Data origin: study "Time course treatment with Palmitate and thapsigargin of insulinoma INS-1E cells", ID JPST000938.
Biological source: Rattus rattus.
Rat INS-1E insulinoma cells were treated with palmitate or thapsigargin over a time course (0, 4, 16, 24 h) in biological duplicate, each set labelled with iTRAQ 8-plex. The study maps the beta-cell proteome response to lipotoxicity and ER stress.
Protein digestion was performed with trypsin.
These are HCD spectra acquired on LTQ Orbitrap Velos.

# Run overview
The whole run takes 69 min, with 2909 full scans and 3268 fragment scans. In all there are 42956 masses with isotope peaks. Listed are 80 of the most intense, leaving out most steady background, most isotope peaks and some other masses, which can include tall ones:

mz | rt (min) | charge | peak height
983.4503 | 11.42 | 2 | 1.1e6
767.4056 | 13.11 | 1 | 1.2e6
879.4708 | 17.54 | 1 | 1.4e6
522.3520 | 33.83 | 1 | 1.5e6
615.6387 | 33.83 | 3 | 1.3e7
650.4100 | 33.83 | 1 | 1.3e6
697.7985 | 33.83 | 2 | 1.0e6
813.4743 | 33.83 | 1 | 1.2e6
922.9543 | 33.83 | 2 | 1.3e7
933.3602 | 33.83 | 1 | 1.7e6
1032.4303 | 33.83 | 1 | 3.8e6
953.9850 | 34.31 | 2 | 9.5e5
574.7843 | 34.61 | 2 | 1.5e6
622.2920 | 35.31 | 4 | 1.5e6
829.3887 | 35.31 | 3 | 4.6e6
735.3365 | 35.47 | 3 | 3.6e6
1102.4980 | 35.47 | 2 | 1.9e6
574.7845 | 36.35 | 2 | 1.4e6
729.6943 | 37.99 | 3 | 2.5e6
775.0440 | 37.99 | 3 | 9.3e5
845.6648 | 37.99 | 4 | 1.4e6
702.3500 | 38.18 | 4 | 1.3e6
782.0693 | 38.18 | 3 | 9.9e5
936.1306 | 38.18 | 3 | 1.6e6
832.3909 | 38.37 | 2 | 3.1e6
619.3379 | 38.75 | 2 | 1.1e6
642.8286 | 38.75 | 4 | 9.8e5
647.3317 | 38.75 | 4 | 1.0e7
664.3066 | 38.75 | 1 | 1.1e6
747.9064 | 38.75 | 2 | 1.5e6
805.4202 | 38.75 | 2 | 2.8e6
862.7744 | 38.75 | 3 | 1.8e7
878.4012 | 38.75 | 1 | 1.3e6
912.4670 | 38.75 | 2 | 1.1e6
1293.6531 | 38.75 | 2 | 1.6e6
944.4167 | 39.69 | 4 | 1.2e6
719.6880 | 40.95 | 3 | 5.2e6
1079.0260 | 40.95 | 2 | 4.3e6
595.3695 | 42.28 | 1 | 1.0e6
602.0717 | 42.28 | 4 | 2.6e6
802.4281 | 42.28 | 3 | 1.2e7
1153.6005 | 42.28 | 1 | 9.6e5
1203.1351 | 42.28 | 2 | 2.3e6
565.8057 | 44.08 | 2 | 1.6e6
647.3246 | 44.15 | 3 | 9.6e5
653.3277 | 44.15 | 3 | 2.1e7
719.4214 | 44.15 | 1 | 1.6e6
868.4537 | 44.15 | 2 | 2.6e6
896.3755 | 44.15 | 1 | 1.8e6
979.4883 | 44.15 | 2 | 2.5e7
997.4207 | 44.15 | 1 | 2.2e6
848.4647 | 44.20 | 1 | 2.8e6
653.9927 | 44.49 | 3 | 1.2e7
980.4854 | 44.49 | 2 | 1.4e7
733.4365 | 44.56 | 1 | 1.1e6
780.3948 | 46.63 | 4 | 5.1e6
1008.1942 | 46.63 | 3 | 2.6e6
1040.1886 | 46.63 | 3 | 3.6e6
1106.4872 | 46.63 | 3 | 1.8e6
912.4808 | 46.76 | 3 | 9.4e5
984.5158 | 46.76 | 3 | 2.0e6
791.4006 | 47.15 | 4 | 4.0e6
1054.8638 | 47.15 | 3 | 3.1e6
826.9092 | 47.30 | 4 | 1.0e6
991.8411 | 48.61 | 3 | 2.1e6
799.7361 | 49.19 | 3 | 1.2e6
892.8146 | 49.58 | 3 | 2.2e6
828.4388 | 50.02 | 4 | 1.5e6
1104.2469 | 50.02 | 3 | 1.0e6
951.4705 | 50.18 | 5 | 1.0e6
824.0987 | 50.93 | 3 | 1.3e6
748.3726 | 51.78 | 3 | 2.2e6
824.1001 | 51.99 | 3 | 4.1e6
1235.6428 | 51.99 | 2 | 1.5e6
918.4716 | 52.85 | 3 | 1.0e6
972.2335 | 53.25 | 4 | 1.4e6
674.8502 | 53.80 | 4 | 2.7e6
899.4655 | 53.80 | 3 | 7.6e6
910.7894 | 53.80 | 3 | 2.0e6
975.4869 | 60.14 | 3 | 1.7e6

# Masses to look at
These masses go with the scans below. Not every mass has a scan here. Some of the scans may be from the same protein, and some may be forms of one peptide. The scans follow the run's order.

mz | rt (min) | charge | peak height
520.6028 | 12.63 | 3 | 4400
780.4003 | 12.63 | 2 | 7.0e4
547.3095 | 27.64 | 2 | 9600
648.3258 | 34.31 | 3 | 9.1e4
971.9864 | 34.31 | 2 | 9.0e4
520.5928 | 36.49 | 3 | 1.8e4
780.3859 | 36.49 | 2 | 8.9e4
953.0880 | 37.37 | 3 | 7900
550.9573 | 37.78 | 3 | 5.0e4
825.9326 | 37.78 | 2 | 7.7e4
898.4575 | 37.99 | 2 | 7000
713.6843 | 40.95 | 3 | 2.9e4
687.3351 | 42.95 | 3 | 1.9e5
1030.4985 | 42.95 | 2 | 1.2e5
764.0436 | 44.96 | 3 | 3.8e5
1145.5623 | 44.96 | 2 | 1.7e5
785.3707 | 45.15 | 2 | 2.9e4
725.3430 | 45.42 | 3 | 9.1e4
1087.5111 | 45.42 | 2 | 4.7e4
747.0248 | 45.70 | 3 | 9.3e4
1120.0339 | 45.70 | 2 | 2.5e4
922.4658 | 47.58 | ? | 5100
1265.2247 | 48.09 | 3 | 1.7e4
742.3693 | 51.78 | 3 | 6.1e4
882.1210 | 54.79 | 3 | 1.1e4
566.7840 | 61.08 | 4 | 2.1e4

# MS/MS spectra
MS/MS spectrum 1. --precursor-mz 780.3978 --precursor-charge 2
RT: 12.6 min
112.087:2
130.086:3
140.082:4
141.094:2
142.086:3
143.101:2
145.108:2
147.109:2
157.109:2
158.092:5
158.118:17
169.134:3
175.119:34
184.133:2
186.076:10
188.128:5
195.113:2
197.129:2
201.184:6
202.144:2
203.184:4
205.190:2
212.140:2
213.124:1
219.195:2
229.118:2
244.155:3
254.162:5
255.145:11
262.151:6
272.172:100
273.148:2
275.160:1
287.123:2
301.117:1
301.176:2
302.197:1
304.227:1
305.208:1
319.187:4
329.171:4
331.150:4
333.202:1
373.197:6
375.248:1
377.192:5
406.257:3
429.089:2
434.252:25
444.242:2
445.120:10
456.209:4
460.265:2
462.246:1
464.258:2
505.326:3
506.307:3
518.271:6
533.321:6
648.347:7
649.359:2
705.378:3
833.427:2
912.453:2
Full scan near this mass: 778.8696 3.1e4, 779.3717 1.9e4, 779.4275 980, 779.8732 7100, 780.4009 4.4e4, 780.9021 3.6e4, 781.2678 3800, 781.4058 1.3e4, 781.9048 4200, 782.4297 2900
Proposed sequence: [iTRAQ8plex]-EVN[Deamidated]GQPVGSDPR, 0.99
Peak labels:
112.087 → imm. R-NH3
157.109 → y1-H2O
158.092 → y1-NH3
169.134 → internal PV-CO
175.119 → y1
197.129 → internal PV
254.162 → y2-H2O
255.145 → y2-NH3
272.172 → y2
301.117 → internal N[Deamidated]GQ
305.208 → intact tag
406.257 → a1
434.252 → b1
456.209 → internal PVGSD
505.326 → a2
533.321 → b2
648.347 → b3
649.359 → b3 M+1
705.378 → b4
833.427 → b5
912.453 → y9

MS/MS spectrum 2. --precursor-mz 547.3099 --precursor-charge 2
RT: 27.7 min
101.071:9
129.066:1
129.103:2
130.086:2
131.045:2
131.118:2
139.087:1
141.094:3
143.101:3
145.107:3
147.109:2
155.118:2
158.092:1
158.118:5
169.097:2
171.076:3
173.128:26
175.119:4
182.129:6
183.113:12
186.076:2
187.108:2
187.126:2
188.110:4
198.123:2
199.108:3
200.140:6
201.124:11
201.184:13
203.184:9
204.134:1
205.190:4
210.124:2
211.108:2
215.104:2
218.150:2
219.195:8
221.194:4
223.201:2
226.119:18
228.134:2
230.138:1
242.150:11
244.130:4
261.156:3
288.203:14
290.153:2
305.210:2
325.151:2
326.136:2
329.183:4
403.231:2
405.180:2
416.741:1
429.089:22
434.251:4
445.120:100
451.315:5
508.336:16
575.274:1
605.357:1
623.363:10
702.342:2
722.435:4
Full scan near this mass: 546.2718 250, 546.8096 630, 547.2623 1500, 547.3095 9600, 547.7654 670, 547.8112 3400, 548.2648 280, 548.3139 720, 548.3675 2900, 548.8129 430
Proposed sequence: unassigned

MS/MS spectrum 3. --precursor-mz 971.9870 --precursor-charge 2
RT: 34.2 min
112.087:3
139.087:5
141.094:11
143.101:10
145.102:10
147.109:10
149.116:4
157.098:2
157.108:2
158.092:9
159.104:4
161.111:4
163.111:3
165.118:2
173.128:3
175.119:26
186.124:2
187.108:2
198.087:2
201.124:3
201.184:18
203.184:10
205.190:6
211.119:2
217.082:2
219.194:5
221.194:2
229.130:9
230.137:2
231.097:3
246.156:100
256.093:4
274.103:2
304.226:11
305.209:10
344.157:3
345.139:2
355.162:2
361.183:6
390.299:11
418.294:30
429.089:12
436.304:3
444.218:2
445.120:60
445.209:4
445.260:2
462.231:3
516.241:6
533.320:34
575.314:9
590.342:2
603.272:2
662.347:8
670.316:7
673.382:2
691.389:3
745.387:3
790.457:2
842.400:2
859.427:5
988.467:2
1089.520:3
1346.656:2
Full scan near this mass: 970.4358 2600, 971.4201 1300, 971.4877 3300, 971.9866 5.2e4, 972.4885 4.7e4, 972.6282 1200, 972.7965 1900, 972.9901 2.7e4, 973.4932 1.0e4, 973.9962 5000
Proposed sequence: [iTRAQ8plex]-IN[Deamidated]GTVTENM[Oxidation]SLTDAR, 0.99
Peak labels:
112.087 → imm. R-NH3
157.108 → y1-H2O
158.092 → y1-NH3
173.128 → internal TV-CO
175.119 → y1
201.124 → internal TV
217.082 → internal TD
229.130 → y2-NH3
230.137 → y2-NH3 M+1
231.097 → internal TE
246.156 → y2
256.093 → internal N[Deamidated]GT-H2O
274.103 → internal N[Deamidated]GT
305.209 → intact tag
344.157 → y3-NH3
345.139 → internal TEN
361.183 → y3
390.299 → a1
418.294 → b1
444.218 → y4-H2O
445.209 → y4-NH3
462.231 → y4
533.320 → b2
575.314 → y5
590.342 → b3
662.347 → y6
673.382 → b4-H2O
691.389 → b4
745.387 → y7-CH4SO
790.457 → b5
859.427 → y8-CH4SO
988.467 → y9-CH4SO
1089.520 → y10-CH4SO
1346.656 → y13-CH4SO

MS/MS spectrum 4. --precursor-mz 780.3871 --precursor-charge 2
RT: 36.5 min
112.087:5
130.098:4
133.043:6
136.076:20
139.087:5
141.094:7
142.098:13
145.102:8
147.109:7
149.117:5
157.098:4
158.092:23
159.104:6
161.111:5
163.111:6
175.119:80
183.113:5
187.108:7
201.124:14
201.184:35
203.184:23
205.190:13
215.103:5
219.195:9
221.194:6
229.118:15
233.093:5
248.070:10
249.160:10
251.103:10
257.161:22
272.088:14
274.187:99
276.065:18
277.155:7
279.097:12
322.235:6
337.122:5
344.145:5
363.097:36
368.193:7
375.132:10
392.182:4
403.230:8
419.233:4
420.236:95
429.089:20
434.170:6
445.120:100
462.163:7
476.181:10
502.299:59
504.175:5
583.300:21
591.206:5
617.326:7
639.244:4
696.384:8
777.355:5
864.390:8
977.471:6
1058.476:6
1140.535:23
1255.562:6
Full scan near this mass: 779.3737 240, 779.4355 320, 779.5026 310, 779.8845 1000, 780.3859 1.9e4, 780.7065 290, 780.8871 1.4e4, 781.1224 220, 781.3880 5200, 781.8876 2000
Proposed sequence: [iTRAQ8plex]-N[Deamidated]YLSC[Carbamidomethyl]DVEVR, 0.99
Peak labels:
112.087 → imm. R-NH3
133.043 → imm. C(cam)
136.076 → imm. Y
158.092 → y1-NH3
175.119 → y1
183.113 → internal LS-H2O
187.108 → internal DV-CO
201.124 → internal LS
215.103 → internal DV
229.118 → internal VE
248.070 → internal SC[Carbamidomethyl]
249.160 → internal YL-CO
257.161 → y2-NH3
274.187 → y2
276.065 → internal C[Carbamidomethyl]D
277.155 → internal YL
344.145 → internal DVE
363.097 → internal SC[Carbamidomethyl]D
375.132 → internal C[Carbamidomethyl]DV
403.230 → y3
420.236 → b1
462.163 → internal SC[Carbamidomethyl]DV
476.181 → internal LSC[Carbamidomethyl]D
502.299 → y4
504.175 → internal C[Carbamidomethyl]DVE
583.300 → b2
617.326 → y5
696.384 → b3
777.355 → y6
864.390 → y7
977.471 → y8
1058.476 → b6
1140.535 → y9

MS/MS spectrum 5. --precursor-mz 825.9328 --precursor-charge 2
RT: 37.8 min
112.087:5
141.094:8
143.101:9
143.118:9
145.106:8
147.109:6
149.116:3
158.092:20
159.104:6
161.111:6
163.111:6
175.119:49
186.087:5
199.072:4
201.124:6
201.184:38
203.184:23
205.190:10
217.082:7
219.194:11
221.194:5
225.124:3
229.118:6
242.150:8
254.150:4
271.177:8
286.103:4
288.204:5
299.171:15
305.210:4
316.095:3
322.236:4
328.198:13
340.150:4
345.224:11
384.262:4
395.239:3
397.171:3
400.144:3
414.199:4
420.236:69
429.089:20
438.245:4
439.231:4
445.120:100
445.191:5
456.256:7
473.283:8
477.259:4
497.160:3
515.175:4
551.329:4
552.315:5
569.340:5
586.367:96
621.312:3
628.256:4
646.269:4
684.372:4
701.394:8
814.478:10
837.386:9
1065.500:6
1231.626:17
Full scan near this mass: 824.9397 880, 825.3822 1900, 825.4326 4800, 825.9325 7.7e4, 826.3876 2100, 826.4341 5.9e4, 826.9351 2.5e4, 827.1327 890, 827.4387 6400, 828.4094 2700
Proposed sequence: [iTRAQ8plex]-N[Deamidated]GGSSELDLQGIR, 0.99
Peak labels:
112.087 → imm. R-NH3
158.092 → y1-NH3
175.119 → y1
186.087 → internal QG
199.072 → internal SE-H2O
201.124 → internal LD-CO
217.082 → internal SE
229.118 → internal LD
242.150 → internal LQ
271.177 → y2-NH3
288.204 → y2
299.171 → internal LQG
305.210 → intact tag
328.198 → y3-NH3
345.224 → y3
414.199 → internal DLQG
420.236 → b1
445.191 → internal SELD
456.256 → y4-NH3
473.283 → y4
477.259 → b2
569.340 → y5-NH3
586.367 → y5
621.312 → b4
684.372 → y6-NH3
701.394 → y6
814.478 → y7
837.386 → b6
1065.500 → b8
1231.626 → y12

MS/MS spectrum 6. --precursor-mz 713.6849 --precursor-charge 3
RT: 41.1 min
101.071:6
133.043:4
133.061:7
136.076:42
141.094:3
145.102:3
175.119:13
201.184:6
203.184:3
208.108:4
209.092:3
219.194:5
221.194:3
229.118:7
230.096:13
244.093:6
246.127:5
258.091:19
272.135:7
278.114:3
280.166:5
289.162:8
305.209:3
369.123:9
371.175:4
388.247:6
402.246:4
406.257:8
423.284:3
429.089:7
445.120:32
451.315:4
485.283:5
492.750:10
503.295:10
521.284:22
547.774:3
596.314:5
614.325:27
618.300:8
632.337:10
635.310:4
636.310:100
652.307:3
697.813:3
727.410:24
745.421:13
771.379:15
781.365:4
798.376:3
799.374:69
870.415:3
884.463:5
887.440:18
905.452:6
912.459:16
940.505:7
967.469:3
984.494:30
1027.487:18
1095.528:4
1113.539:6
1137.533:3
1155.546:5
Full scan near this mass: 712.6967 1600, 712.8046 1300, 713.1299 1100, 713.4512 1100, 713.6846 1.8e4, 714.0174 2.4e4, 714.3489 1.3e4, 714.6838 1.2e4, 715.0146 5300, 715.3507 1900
Proposed sequence: unassigned

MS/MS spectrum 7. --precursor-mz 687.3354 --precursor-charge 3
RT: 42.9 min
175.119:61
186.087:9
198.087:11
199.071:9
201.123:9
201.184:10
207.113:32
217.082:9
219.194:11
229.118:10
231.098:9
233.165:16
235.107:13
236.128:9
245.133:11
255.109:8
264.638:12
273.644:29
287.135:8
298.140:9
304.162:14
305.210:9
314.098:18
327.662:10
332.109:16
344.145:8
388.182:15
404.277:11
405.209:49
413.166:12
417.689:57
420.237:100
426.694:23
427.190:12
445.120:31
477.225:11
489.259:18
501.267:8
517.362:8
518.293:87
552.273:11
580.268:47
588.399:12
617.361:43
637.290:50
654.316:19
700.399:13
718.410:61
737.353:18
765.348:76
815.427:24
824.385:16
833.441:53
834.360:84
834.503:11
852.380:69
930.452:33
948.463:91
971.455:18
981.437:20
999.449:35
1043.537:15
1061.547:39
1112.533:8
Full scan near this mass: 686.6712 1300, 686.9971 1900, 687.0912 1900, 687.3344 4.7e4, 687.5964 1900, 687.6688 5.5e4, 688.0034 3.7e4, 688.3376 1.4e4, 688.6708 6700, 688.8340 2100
Proposed sequence: [iTRAQ8plex]-DC[Carbamidomethyl]GQSFLDDTVITER, 0.99
Peak labels:
175.119 → y1
186.087 → internal GQ
199.071 → internal DT-H2O
201.123 → internal TV
207.113 → internal SF-CO
217.082 → internal DT
229.118 → internal LD
231.098 → internal TE
235.107 → internal SF
287.135 → y2-NH3
304.162 → y2
305.210 → intact tag
314.098 → internal DDT-H2O
332.109 → internal DDT
344.145 → internal LDD
388.182 → y3-NH3
405.209 → y3
420.237 → b1
501.267 → y4-NH3
518.293 → y4
552.273 → a2
580.268 → b2
617.361 → y5
637.290 → b3
700.399 → y6-H2O
718.410 → y6
737.353 → a4
765.348 → b4
815.427 → y7-H2O
824.385 → a5
833.441 → y7
852.380 → b5
930.452 → y8-H2O
948.463 → y8
971.455 → a6
981.437 → b6-H2O
999.449 → b6
1043.537 → y9-H2O
1061.547 → y9
1112.533 → b7

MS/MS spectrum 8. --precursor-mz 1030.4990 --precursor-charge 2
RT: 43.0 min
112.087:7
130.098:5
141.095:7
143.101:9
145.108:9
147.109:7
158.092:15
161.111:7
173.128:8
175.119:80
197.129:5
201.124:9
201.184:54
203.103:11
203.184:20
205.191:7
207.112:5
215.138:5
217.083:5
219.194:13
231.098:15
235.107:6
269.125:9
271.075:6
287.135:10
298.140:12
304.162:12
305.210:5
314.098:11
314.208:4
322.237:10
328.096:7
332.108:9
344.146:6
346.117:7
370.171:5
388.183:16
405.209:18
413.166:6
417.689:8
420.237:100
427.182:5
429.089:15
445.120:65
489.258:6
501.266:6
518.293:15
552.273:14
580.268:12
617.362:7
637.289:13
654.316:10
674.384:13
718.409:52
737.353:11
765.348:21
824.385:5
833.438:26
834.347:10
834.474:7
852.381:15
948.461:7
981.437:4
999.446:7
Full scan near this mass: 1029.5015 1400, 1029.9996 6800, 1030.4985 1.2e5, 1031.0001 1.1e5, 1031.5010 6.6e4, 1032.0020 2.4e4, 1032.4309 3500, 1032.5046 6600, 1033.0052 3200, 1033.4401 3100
The same neutral mass as scan 7, at another charge and at about the same time. Shared peaks include that scan's y1, y2, y3, y4, y5, y6, y7 and y8.
Proposed sequence: [iTRAQ8plex]-DC[Carbamidomethyl]GQSFLDDTVITER, 0.99
Peak labels:
112.087 → imm. R-NH3
158.092 → y1-NH3
173.128 → internal TV-CO
175.119 → y1
197.129 → internal IT-H2O
201.124 → internal TV
203.103 → internal TE-CO
207.112 → internal SF-CO
215.138 → internal IT
217.083 → internal DT
231.098 → internal TE
235.107 → internal SF
287.135 → y2-NH3
304.162 → y2
305.210 → intact tag
314.098 → internal DDT-H2O
314.208 → internal TVI
332.108 → internal DDT
344.146 → internal LDD
346.117 → internal C[Carbamidomethyl]GQ
388.183 → y3-NH3
405.209 → y3
420.237 → b1
501.266 → y4-NH3
518.293 → y4
552.273 → a2
580.268 → b2
617.362 → y5
637.289 → b3
718.409 → y6
737.353 → a4
765.348 → b4
824.385 → a5
833.438 → y7
852.381 → b5
948.461 → y8
981.437 → b6-H2O
999.446 → b6

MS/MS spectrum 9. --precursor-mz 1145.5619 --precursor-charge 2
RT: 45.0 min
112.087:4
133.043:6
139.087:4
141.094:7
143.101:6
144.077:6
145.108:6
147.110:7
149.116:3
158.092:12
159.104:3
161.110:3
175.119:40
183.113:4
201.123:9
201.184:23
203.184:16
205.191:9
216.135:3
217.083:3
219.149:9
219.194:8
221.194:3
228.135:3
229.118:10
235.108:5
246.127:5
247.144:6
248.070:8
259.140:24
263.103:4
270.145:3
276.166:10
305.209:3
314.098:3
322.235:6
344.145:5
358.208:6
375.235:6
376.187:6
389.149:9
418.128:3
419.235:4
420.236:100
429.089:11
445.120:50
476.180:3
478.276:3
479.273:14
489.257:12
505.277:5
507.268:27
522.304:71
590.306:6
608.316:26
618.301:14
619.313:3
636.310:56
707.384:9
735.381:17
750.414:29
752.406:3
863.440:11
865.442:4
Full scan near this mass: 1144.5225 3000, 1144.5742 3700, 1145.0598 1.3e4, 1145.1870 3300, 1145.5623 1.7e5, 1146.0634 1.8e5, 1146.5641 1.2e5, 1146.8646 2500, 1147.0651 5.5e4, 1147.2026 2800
Proposed sequence: [iTRAQ8plex]-DSEVQTTSC[Carbamidomethyl]LDLDFVTR, 0.99
Peak labels:
112.087 → imm. R-NH3
133.043 → imm. C(cam)
158.092 → y1-NH3
175.119 → y1
183.113 → internal VT-H2O
201.123 → internal VT
217.083 → internal SE
219.149 → internal FV-CO
228.135 → internal VQ
229.118 → internal EV
235.108 → internal DF-CO
247.144 → internal FV
248.070 → internal SC[Carbamidomethyl]
259.140 → y2-NH3
263.103 → internal DF
276.166 → y2
305.209 → intact tag
344.145 → internal DLD
358.208 → y3-NH3
375.235 → y3
376.187 → internal LDF
389.149 → internal C[Carbamidomethyl]LD
420.236 → b1
476.180 → internal SC[Carbamidomethyl]LD
479.273 → a2
489.257 → b2-H2O
505.277 → y4-NH3
507.268 → b2
522.304 → y4
608.316 → a3
618.301 → b3-H2O
619.313 → y5-H2O
636.310 → b3
707.384 → a4
735.381 → b4
750.414 → y6
863.440 → b5
865.442 → y7

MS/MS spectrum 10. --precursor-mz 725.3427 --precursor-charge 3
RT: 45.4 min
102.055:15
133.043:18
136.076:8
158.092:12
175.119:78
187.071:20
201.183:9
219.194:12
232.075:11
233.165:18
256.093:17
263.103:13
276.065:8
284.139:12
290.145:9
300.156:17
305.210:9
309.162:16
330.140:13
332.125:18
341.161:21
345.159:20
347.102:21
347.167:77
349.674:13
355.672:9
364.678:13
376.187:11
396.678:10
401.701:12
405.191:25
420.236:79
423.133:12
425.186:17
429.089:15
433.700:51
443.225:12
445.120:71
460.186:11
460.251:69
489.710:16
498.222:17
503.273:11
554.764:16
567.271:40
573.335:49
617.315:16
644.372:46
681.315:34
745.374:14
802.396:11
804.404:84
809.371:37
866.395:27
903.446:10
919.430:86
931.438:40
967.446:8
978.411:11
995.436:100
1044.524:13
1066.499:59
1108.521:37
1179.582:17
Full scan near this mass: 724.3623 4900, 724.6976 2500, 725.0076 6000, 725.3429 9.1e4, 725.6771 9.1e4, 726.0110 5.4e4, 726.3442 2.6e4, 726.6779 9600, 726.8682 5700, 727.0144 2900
Proposed sequence: [iTRAQ8plex]-DM[Oxidation]NQGELFDC[Carbamidomethyl]ALLGDR, 0.99
Peak labels:
102.055 → imm. E
133.043 → imm. C(cam)
158.092 → y1-NH3
175.119 → y1
187.071 → internal GE
232.075 → internal C[Carbamidomethyl]A
263.103 → internal FD
276.065 → internal DC[Carbamidomethyl]
290.145 → y2
300.156 → internal GEL
305.210 → intact tag
330.140 → y3-NH3
345.159 → internal C[Carbamidomethyl]AL
347.102 → internal DC[Carbamidomethyl]A
347.167 → y3
376.187 → internal LFD
420.236 → b1
423.133 → internal FDC[Carbamidomethyl]
443.225 → y4-NH3
460.186 → internal DC[Carbamidomethyl]AL
460.251 → y4
503.273 → b2-CH4SO
567.271 → b2
573.335 → y5
617.315 → b3-CH4SO
644.372 → y6
681.315 → b3
745.374 → b4-CH4SO
802.396 → b5-CH4SO
804.404 → y7
809.371 → b4
866.395 → b5
919.430 → y8
931.438 → b6-CH4SO
967.446 → a6
978.411 → b6-NH3
995.436 → b6
1044.524 → b7-CH4SO
1066.499 → y9
1108.521 → b7
1179.582 → y10

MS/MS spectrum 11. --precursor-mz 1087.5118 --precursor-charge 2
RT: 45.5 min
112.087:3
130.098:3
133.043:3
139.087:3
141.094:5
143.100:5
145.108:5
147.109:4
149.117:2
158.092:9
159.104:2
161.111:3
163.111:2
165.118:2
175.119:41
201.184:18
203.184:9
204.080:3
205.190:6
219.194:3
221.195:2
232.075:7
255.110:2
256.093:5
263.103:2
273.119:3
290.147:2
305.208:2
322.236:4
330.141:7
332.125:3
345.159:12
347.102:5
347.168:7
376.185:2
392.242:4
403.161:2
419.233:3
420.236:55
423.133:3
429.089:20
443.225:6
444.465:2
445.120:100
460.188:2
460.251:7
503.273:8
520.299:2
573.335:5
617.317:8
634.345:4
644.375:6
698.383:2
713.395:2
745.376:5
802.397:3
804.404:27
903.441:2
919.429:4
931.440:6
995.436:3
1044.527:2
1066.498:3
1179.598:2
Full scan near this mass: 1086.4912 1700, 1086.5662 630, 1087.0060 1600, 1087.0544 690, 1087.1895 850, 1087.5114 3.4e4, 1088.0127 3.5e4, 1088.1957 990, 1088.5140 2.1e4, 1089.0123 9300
The same neutral mass as scan 10, at another charge and at about the same time. Shared peaks include that scan's y3, y4, y5, y6, y7, y8, y9 and y10.
Proposed sequence: [iTRAQ8plex]-DM[Oxidation]NQGELFDC[Carbamidomethyl]ALLGDR, 0.99
Peak labels:
112.087 → imm. R-NH3
133.043 → imm. C(cam)
158.092 → y1-NH3
175.119 → y1
273.119 → y2-NH3
290.147 → y2
305.208 → intact tag
330.141 → y3-NH3
345.159 → internal C[Carbamidomethyl]AL
347.102 → internal DC[Carbamidomethyl]A
347.168 → y3
376.185 → internal LFD
392.242 → a1
420.236 → b1
423.133 → internal FDC[Carbamidomethyl]
443.225 → y4-NH3
460.188 → internal DC[Carbamidomethyl]AL
460.251 → y4
503.273 → b2-CH4SO
573.335 → y5
617.317 → b3-CH4SO
644.375 → y6
745.376 → b4-CH4SO
802.397 → b5-CH4SO
804.404 → y7
919.429 → y8
931.440 → b6-CH4SO
995.436 → b6
1044.527 → b7-CH4SO
1066.498 → y9
1179.598 → y10

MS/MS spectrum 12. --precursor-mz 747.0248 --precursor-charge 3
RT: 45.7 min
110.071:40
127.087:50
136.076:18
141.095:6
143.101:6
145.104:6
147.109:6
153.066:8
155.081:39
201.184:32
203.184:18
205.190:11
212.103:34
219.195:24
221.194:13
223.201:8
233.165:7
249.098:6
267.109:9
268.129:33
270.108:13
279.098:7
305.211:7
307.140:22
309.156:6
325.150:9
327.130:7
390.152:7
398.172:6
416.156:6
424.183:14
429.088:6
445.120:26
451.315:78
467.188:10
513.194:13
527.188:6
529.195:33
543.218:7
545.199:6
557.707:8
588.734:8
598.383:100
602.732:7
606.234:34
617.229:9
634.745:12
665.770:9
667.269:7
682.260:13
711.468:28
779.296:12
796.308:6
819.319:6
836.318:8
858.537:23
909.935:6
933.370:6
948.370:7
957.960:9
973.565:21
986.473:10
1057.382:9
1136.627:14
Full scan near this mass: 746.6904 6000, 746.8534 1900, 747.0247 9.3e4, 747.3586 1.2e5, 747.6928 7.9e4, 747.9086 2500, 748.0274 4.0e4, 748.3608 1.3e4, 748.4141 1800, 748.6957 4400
Proposed sequence: [Acetyl]-AGPGPGDQDEHYDFLFK[iTRAQ8plex], 0.99
Peak labels:
110.071 → imm. H
127.087 → internal GP-CO
136.076 → imm. Y
153.066 → b2-H2O
155.081 → internal GP
212.103 → internal GPG
249.098 → internal EH-H2O
267.109 → internal EH
268.129 → b3
270.108 → internal PGD
279.098 → internal YD
305.211 → intact tag
307.140 → b4-H2O
309.156 → internal GPGP
325.150 → b4
327.130 → internal GPGD
398.172 → internal PGDQ
416.156 → internal HYD
424.183 → internal PGPGD
451.315 → y1
513.194 → internal PGDQD
543.218 → b11-H2O++
545.199 → internal DEHY
598.383 → y2
682.260 → b13-H2O++
711.468 → y3
819.319 → b9-H2O
858.537 → y4
948.370 → b10-H2O
957.960 → y13++
973.565 → y5
986.473 → y14++
1136.627 → y6

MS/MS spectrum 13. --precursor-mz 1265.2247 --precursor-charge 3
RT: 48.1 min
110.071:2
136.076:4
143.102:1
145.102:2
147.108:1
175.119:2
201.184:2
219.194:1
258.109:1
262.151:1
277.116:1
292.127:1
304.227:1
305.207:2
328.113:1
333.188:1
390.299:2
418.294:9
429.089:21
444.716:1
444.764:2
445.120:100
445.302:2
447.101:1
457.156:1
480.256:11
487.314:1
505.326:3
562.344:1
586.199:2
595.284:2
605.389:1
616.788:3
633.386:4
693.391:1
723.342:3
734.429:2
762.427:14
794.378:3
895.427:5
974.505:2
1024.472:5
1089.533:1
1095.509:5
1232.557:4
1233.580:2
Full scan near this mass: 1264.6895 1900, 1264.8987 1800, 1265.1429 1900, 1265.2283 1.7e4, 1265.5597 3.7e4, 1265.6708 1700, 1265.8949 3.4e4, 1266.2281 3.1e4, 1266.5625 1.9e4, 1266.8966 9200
Proposed sequence: [iTRAQ8plex]-LSGAEPDDEEYQEFEEM[Oxidation]LEHAETAQDFASR, 0.99
Peak labels:
110.071 → imm. H
136.076 → imm. Y
175.119 → y1
258.109 → internal GAE
262.151 → y2
305.207 → intact tag
328.113 → internal PDD
333.188 → y3
390.299 → a1
418.294 → b1
457.156 → internal EPDD
480.256 → y4
487.314 → b2-H2O
505.326 → b2
562.344 → b3
586.199 → internal PDDEE
595.284 → y5
605.389 → a4
616.788 → y11++
633.386 → b4
723.342 → y6
734.429 → a5
762.427 → b5
794.378 → y7
895.427 → y8
974.505 → b7
1024.472 → y9
1089.533 → b8
1095.509 → y10
1232.557 → y11
1233.580 → y11 M+1

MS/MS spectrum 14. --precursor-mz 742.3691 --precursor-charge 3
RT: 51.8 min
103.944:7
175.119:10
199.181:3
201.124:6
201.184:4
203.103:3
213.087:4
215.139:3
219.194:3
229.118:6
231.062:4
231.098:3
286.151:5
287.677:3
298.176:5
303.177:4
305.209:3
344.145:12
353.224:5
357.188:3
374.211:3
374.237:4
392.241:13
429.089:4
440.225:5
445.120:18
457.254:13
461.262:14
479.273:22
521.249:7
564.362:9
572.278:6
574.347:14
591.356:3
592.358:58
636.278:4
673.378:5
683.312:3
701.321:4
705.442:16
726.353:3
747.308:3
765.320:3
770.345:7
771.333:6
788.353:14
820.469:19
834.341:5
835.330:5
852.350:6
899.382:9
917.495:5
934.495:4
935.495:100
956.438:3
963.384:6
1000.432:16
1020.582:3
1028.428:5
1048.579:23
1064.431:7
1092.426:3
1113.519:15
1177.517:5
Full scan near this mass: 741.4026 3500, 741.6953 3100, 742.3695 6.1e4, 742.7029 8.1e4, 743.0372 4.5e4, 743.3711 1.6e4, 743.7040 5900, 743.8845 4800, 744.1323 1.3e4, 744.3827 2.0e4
Proposed sequence: no peptide assigned

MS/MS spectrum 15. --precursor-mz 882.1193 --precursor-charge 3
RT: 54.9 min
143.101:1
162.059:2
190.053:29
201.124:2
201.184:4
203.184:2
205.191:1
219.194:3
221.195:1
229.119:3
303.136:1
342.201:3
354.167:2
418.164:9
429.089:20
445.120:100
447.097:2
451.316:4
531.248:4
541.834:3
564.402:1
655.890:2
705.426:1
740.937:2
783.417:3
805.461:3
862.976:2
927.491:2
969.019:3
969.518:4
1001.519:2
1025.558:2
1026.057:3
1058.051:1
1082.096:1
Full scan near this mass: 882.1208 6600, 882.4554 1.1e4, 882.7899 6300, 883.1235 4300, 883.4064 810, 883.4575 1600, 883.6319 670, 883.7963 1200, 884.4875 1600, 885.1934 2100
Proposed sequence: [Acetyl]-M[Oxidation]LDLLM[Oxidation]EDEAVLDRGASFLK[iTRAQ8plex], 0.99
Peak labels:
162.059 → a1
190.053 → b1
303.136 → b2
342.201 → internal LDL
354.167 → b3-CH4SO
418.164 → b3
451.316 → y1
531.248 → b4
541.834 → y7++
564.402 → y2
655.890 → y9++
705.426 → y10++
740.937 → y11++
805.461 → y12++
862.976 → y13++
927.491 → y14++

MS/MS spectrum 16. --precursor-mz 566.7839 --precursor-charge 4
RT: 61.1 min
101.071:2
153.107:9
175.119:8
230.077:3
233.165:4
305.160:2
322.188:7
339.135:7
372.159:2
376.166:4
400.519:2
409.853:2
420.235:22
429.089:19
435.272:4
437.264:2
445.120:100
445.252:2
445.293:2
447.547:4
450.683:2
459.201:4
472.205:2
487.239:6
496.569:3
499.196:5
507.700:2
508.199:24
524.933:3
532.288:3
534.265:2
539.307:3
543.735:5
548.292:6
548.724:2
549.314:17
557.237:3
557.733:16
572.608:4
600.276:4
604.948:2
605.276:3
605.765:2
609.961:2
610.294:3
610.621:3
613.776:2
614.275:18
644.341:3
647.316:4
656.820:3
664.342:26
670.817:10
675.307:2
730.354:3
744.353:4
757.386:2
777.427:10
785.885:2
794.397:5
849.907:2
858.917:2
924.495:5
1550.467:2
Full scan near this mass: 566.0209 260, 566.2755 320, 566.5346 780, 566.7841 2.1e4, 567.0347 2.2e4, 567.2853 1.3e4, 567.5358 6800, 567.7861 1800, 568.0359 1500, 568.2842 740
Proposed sequence: no peptide assigned

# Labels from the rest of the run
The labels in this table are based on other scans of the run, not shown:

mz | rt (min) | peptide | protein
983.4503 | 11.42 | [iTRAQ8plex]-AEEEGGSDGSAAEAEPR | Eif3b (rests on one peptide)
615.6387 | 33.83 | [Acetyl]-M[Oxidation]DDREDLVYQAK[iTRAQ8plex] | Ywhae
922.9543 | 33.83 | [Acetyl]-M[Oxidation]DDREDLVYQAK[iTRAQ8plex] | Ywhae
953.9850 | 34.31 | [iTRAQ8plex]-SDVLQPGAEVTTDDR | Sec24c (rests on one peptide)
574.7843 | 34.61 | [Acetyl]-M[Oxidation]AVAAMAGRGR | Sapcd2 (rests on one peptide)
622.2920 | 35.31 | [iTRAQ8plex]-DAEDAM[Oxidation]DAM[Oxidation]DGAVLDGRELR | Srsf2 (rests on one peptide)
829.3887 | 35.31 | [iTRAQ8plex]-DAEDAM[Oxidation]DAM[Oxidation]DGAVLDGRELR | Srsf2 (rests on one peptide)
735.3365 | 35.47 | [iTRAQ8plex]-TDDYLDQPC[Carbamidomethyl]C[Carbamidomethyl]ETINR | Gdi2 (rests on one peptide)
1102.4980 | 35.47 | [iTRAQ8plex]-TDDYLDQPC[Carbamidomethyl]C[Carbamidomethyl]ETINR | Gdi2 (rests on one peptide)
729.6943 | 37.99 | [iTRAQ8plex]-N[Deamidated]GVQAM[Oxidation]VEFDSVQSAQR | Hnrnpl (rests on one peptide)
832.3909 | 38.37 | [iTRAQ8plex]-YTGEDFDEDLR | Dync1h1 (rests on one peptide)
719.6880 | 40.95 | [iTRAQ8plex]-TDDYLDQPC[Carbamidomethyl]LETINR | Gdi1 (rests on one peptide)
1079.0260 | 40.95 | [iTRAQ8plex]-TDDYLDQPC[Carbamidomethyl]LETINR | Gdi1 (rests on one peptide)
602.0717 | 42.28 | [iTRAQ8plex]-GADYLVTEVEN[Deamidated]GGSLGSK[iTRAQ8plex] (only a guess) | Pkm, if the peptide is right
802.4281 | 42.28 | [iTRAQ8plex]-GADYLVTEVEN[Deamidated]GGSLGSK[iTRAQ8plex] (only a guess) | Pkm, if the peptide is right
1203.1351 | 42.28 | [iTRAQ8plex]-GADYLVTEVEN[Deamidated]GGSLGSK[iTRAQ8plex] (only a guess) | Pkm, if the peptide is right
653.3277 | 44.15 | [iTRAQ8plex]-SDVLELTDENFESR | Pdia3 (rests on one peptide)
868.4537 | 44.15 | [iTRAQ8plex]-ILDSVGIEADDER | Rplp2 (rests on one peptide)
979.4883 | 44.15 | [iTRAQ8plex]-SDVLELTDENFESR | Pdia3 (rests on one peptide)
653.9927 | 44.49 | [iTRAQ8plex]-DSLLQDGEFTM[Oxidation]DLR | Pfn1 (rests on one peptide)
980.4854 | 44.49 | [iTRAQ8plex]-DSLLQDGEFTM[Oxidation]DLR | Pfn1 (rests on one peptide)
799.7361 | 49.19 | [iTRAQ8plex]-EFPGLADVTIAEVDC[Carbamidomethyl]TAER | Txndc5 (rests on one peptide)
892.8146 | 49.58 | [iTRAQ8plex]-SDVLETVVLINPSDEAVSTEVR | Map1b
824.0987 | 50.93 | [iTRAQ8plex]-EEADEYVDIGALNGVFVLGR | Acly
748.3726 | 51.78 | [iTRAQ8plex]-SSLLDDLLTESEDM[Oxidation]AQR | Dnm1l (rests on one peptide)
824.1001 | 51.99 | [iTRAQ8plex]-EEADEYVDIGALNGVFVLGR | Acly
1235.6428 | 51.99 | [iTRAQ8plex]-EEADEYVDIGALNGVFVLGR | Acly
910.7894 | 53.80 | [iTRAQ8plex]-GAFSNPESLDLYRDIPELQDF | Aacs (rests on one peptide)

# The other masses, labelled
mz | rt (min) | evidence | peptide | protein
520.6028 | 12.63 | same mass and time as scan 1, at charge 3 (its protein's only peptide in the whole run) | [iTRAQ8plex]-EVN[Deamidated]GQPVGSDPR | Mpp2 (rests on one peptide)
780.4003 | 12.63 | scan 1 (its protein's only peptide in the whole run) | [iTRAQ8plex]-EVN[Deamidated]GQPVGSDPR | Mpp2 (rests on one peptide)
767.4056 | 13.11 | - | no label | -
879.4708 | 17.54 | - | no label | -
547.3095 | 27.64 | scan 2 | no label | -
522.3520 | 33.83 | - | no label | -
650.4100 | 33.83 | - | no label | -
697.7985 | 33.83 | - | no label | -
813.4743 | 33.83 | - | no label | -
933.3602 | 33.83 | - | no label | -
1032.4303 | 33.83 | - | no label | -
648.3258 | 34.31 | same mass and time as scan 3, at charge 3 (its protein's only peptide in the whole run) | [iTRAQ8plex]-IN[Deamidated]GTVTENM[Oxidation]SLTDAR | Tjp2 (rests on one peptide)
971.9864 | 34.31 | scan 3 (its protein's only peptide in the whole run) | [iTRAQ8plex]-IN[Deamidated]GTVTENM[Oxidation]SLTDAR | Tjp2 (rests on one peptide)
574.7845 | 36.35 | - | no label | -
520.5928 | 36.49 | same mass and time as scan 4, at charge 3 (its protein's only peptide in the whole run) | [iTRAQ8plex]-N[Deamidated]YLSC[Carbamidomethyl]DVEVR | Gpd2 (rests on one peptide)
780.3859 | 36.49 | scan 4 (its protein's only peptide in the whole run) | [iTRAQ8plex]-N[Deamidated]YLSC[Carbamidomethyl]DVEVR | Gpd2 (rests on one peptide)
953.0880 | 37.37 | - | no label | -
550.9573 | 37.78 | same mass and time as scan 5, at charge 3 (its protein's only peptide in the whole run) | [iTRAQ8plex]-N[Deamidated]GGSSELDLQGIR | Cnpy2 (rests on one peptide)
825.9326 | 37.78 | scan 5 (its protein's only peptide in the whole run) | [iTRAQ8plex]-N[Deamidated]GGSSELDLQGIR | Cnpy2 (rests on one peptide)
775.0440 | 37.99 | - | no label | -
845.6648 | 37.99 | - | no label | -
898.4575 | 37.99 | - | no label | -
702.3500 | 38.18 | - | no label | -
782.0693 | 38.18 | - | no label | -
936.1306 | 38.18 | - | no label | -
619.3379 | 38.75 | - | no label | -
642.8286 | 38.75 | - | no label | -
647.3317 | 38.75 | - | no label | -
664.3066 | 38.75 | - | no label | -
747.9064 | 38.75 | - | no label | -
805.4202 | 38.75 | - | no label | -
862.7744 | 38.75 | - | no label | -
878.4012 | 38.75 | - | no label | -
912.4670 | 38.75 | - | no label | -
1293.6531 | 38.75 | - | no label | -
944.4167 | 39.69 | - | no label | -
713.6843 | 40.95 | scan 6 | no label | -
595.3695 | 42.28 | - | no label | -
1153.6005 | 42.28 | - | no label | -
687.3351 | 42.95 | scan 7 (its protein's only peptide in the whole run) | [iTRAQ8plex]-DC[Carbamidomethyl]GQSFLDDTVITER | Peg3 (rests on one peptide)
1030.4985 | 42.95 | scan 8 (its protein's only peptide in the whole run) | [iTRAQ8plex]-DC[Carbamidomethyl]GQSFLDDTVITER | Peg3 (rests on one peptide)
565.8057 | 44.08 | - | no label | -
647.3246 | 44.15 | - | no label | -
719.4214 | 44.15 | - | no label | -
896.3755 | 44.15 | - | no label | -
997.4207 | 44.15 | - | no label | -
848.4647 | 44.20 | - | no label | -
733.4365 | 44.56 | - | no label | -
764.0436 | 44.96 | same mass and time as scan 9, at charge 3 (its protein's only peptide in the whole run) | [iTRAQ8plex]-DSEVQTTSC[Carbamidomethyl]LDLDFVTR | Mybbp1a (rests on one peptide)
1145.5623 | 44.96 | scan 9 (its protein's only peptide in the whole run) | [iTRAQ8plex]-DSEVQTTSC[Carbamidomethyl]LDLDFVTR | Mybbp1a (rests on one peptide)
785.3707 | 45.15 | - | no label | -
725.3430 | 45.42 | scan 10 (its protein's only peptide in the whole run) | [iTRAQ8plex]-DM[Oxidation]NQGELFDC[Carbamidomethyl]ALLGDR | Vcpip1 (rests on one peptide)
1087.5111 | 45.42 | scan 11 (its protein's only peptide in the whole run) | [iTRAQ8plex]-DM[Oxidation]NQGELFDC[Carbamidomethyl]ALLGDR | Vcpip1 (rests on one peptide)
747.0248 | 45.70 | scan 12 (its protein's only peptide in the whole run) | [Acetyl]-AGPGPGDQDEHYDFLFK[iTRAQ8plex] | Rab43 (rests on one peptide)
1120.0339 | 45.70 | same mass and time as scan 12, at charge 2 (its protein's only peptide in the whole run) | [Acetyl]-AGPGPGDQDEHYDFLFK[iTRAQ8plex] | Rab43 (rests on one peptide)
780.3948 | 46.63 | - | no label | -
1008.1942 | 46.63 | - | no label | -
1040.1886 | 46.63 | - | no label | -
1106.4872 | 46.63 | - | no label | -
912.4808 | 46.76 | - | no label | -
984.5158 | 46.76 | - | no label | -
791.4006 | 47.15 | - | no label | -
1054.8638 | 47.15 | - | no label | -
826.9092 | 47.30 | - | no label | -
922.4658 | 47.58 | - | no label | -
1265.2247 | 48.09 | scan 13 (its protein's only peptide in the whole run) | [iTRAQ8plex]-LSGAEPDDEEYQEFEEM[Oxidation]LEHAETAQDFASR | Vmp1 (rests on one peptide)
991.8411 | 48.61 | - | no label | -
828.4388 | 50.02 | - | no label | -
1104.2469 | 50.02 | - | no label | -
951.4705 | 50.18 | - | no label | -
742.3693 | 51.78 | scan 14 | no label | -
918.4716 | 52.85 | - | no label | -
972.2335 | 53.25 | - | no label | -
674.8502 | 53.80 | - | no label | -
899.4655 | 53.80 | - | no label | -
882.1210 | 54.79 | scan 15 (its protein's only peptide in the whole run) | [Acetyl]-M[Oxidation]LDLLM[Oxidation]EDEAVLDRGASFLK[iTRAQ8plex] | Slc4a4 (rests on one peptide)
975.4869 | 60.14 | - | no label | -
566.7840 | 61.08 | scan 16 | no label | -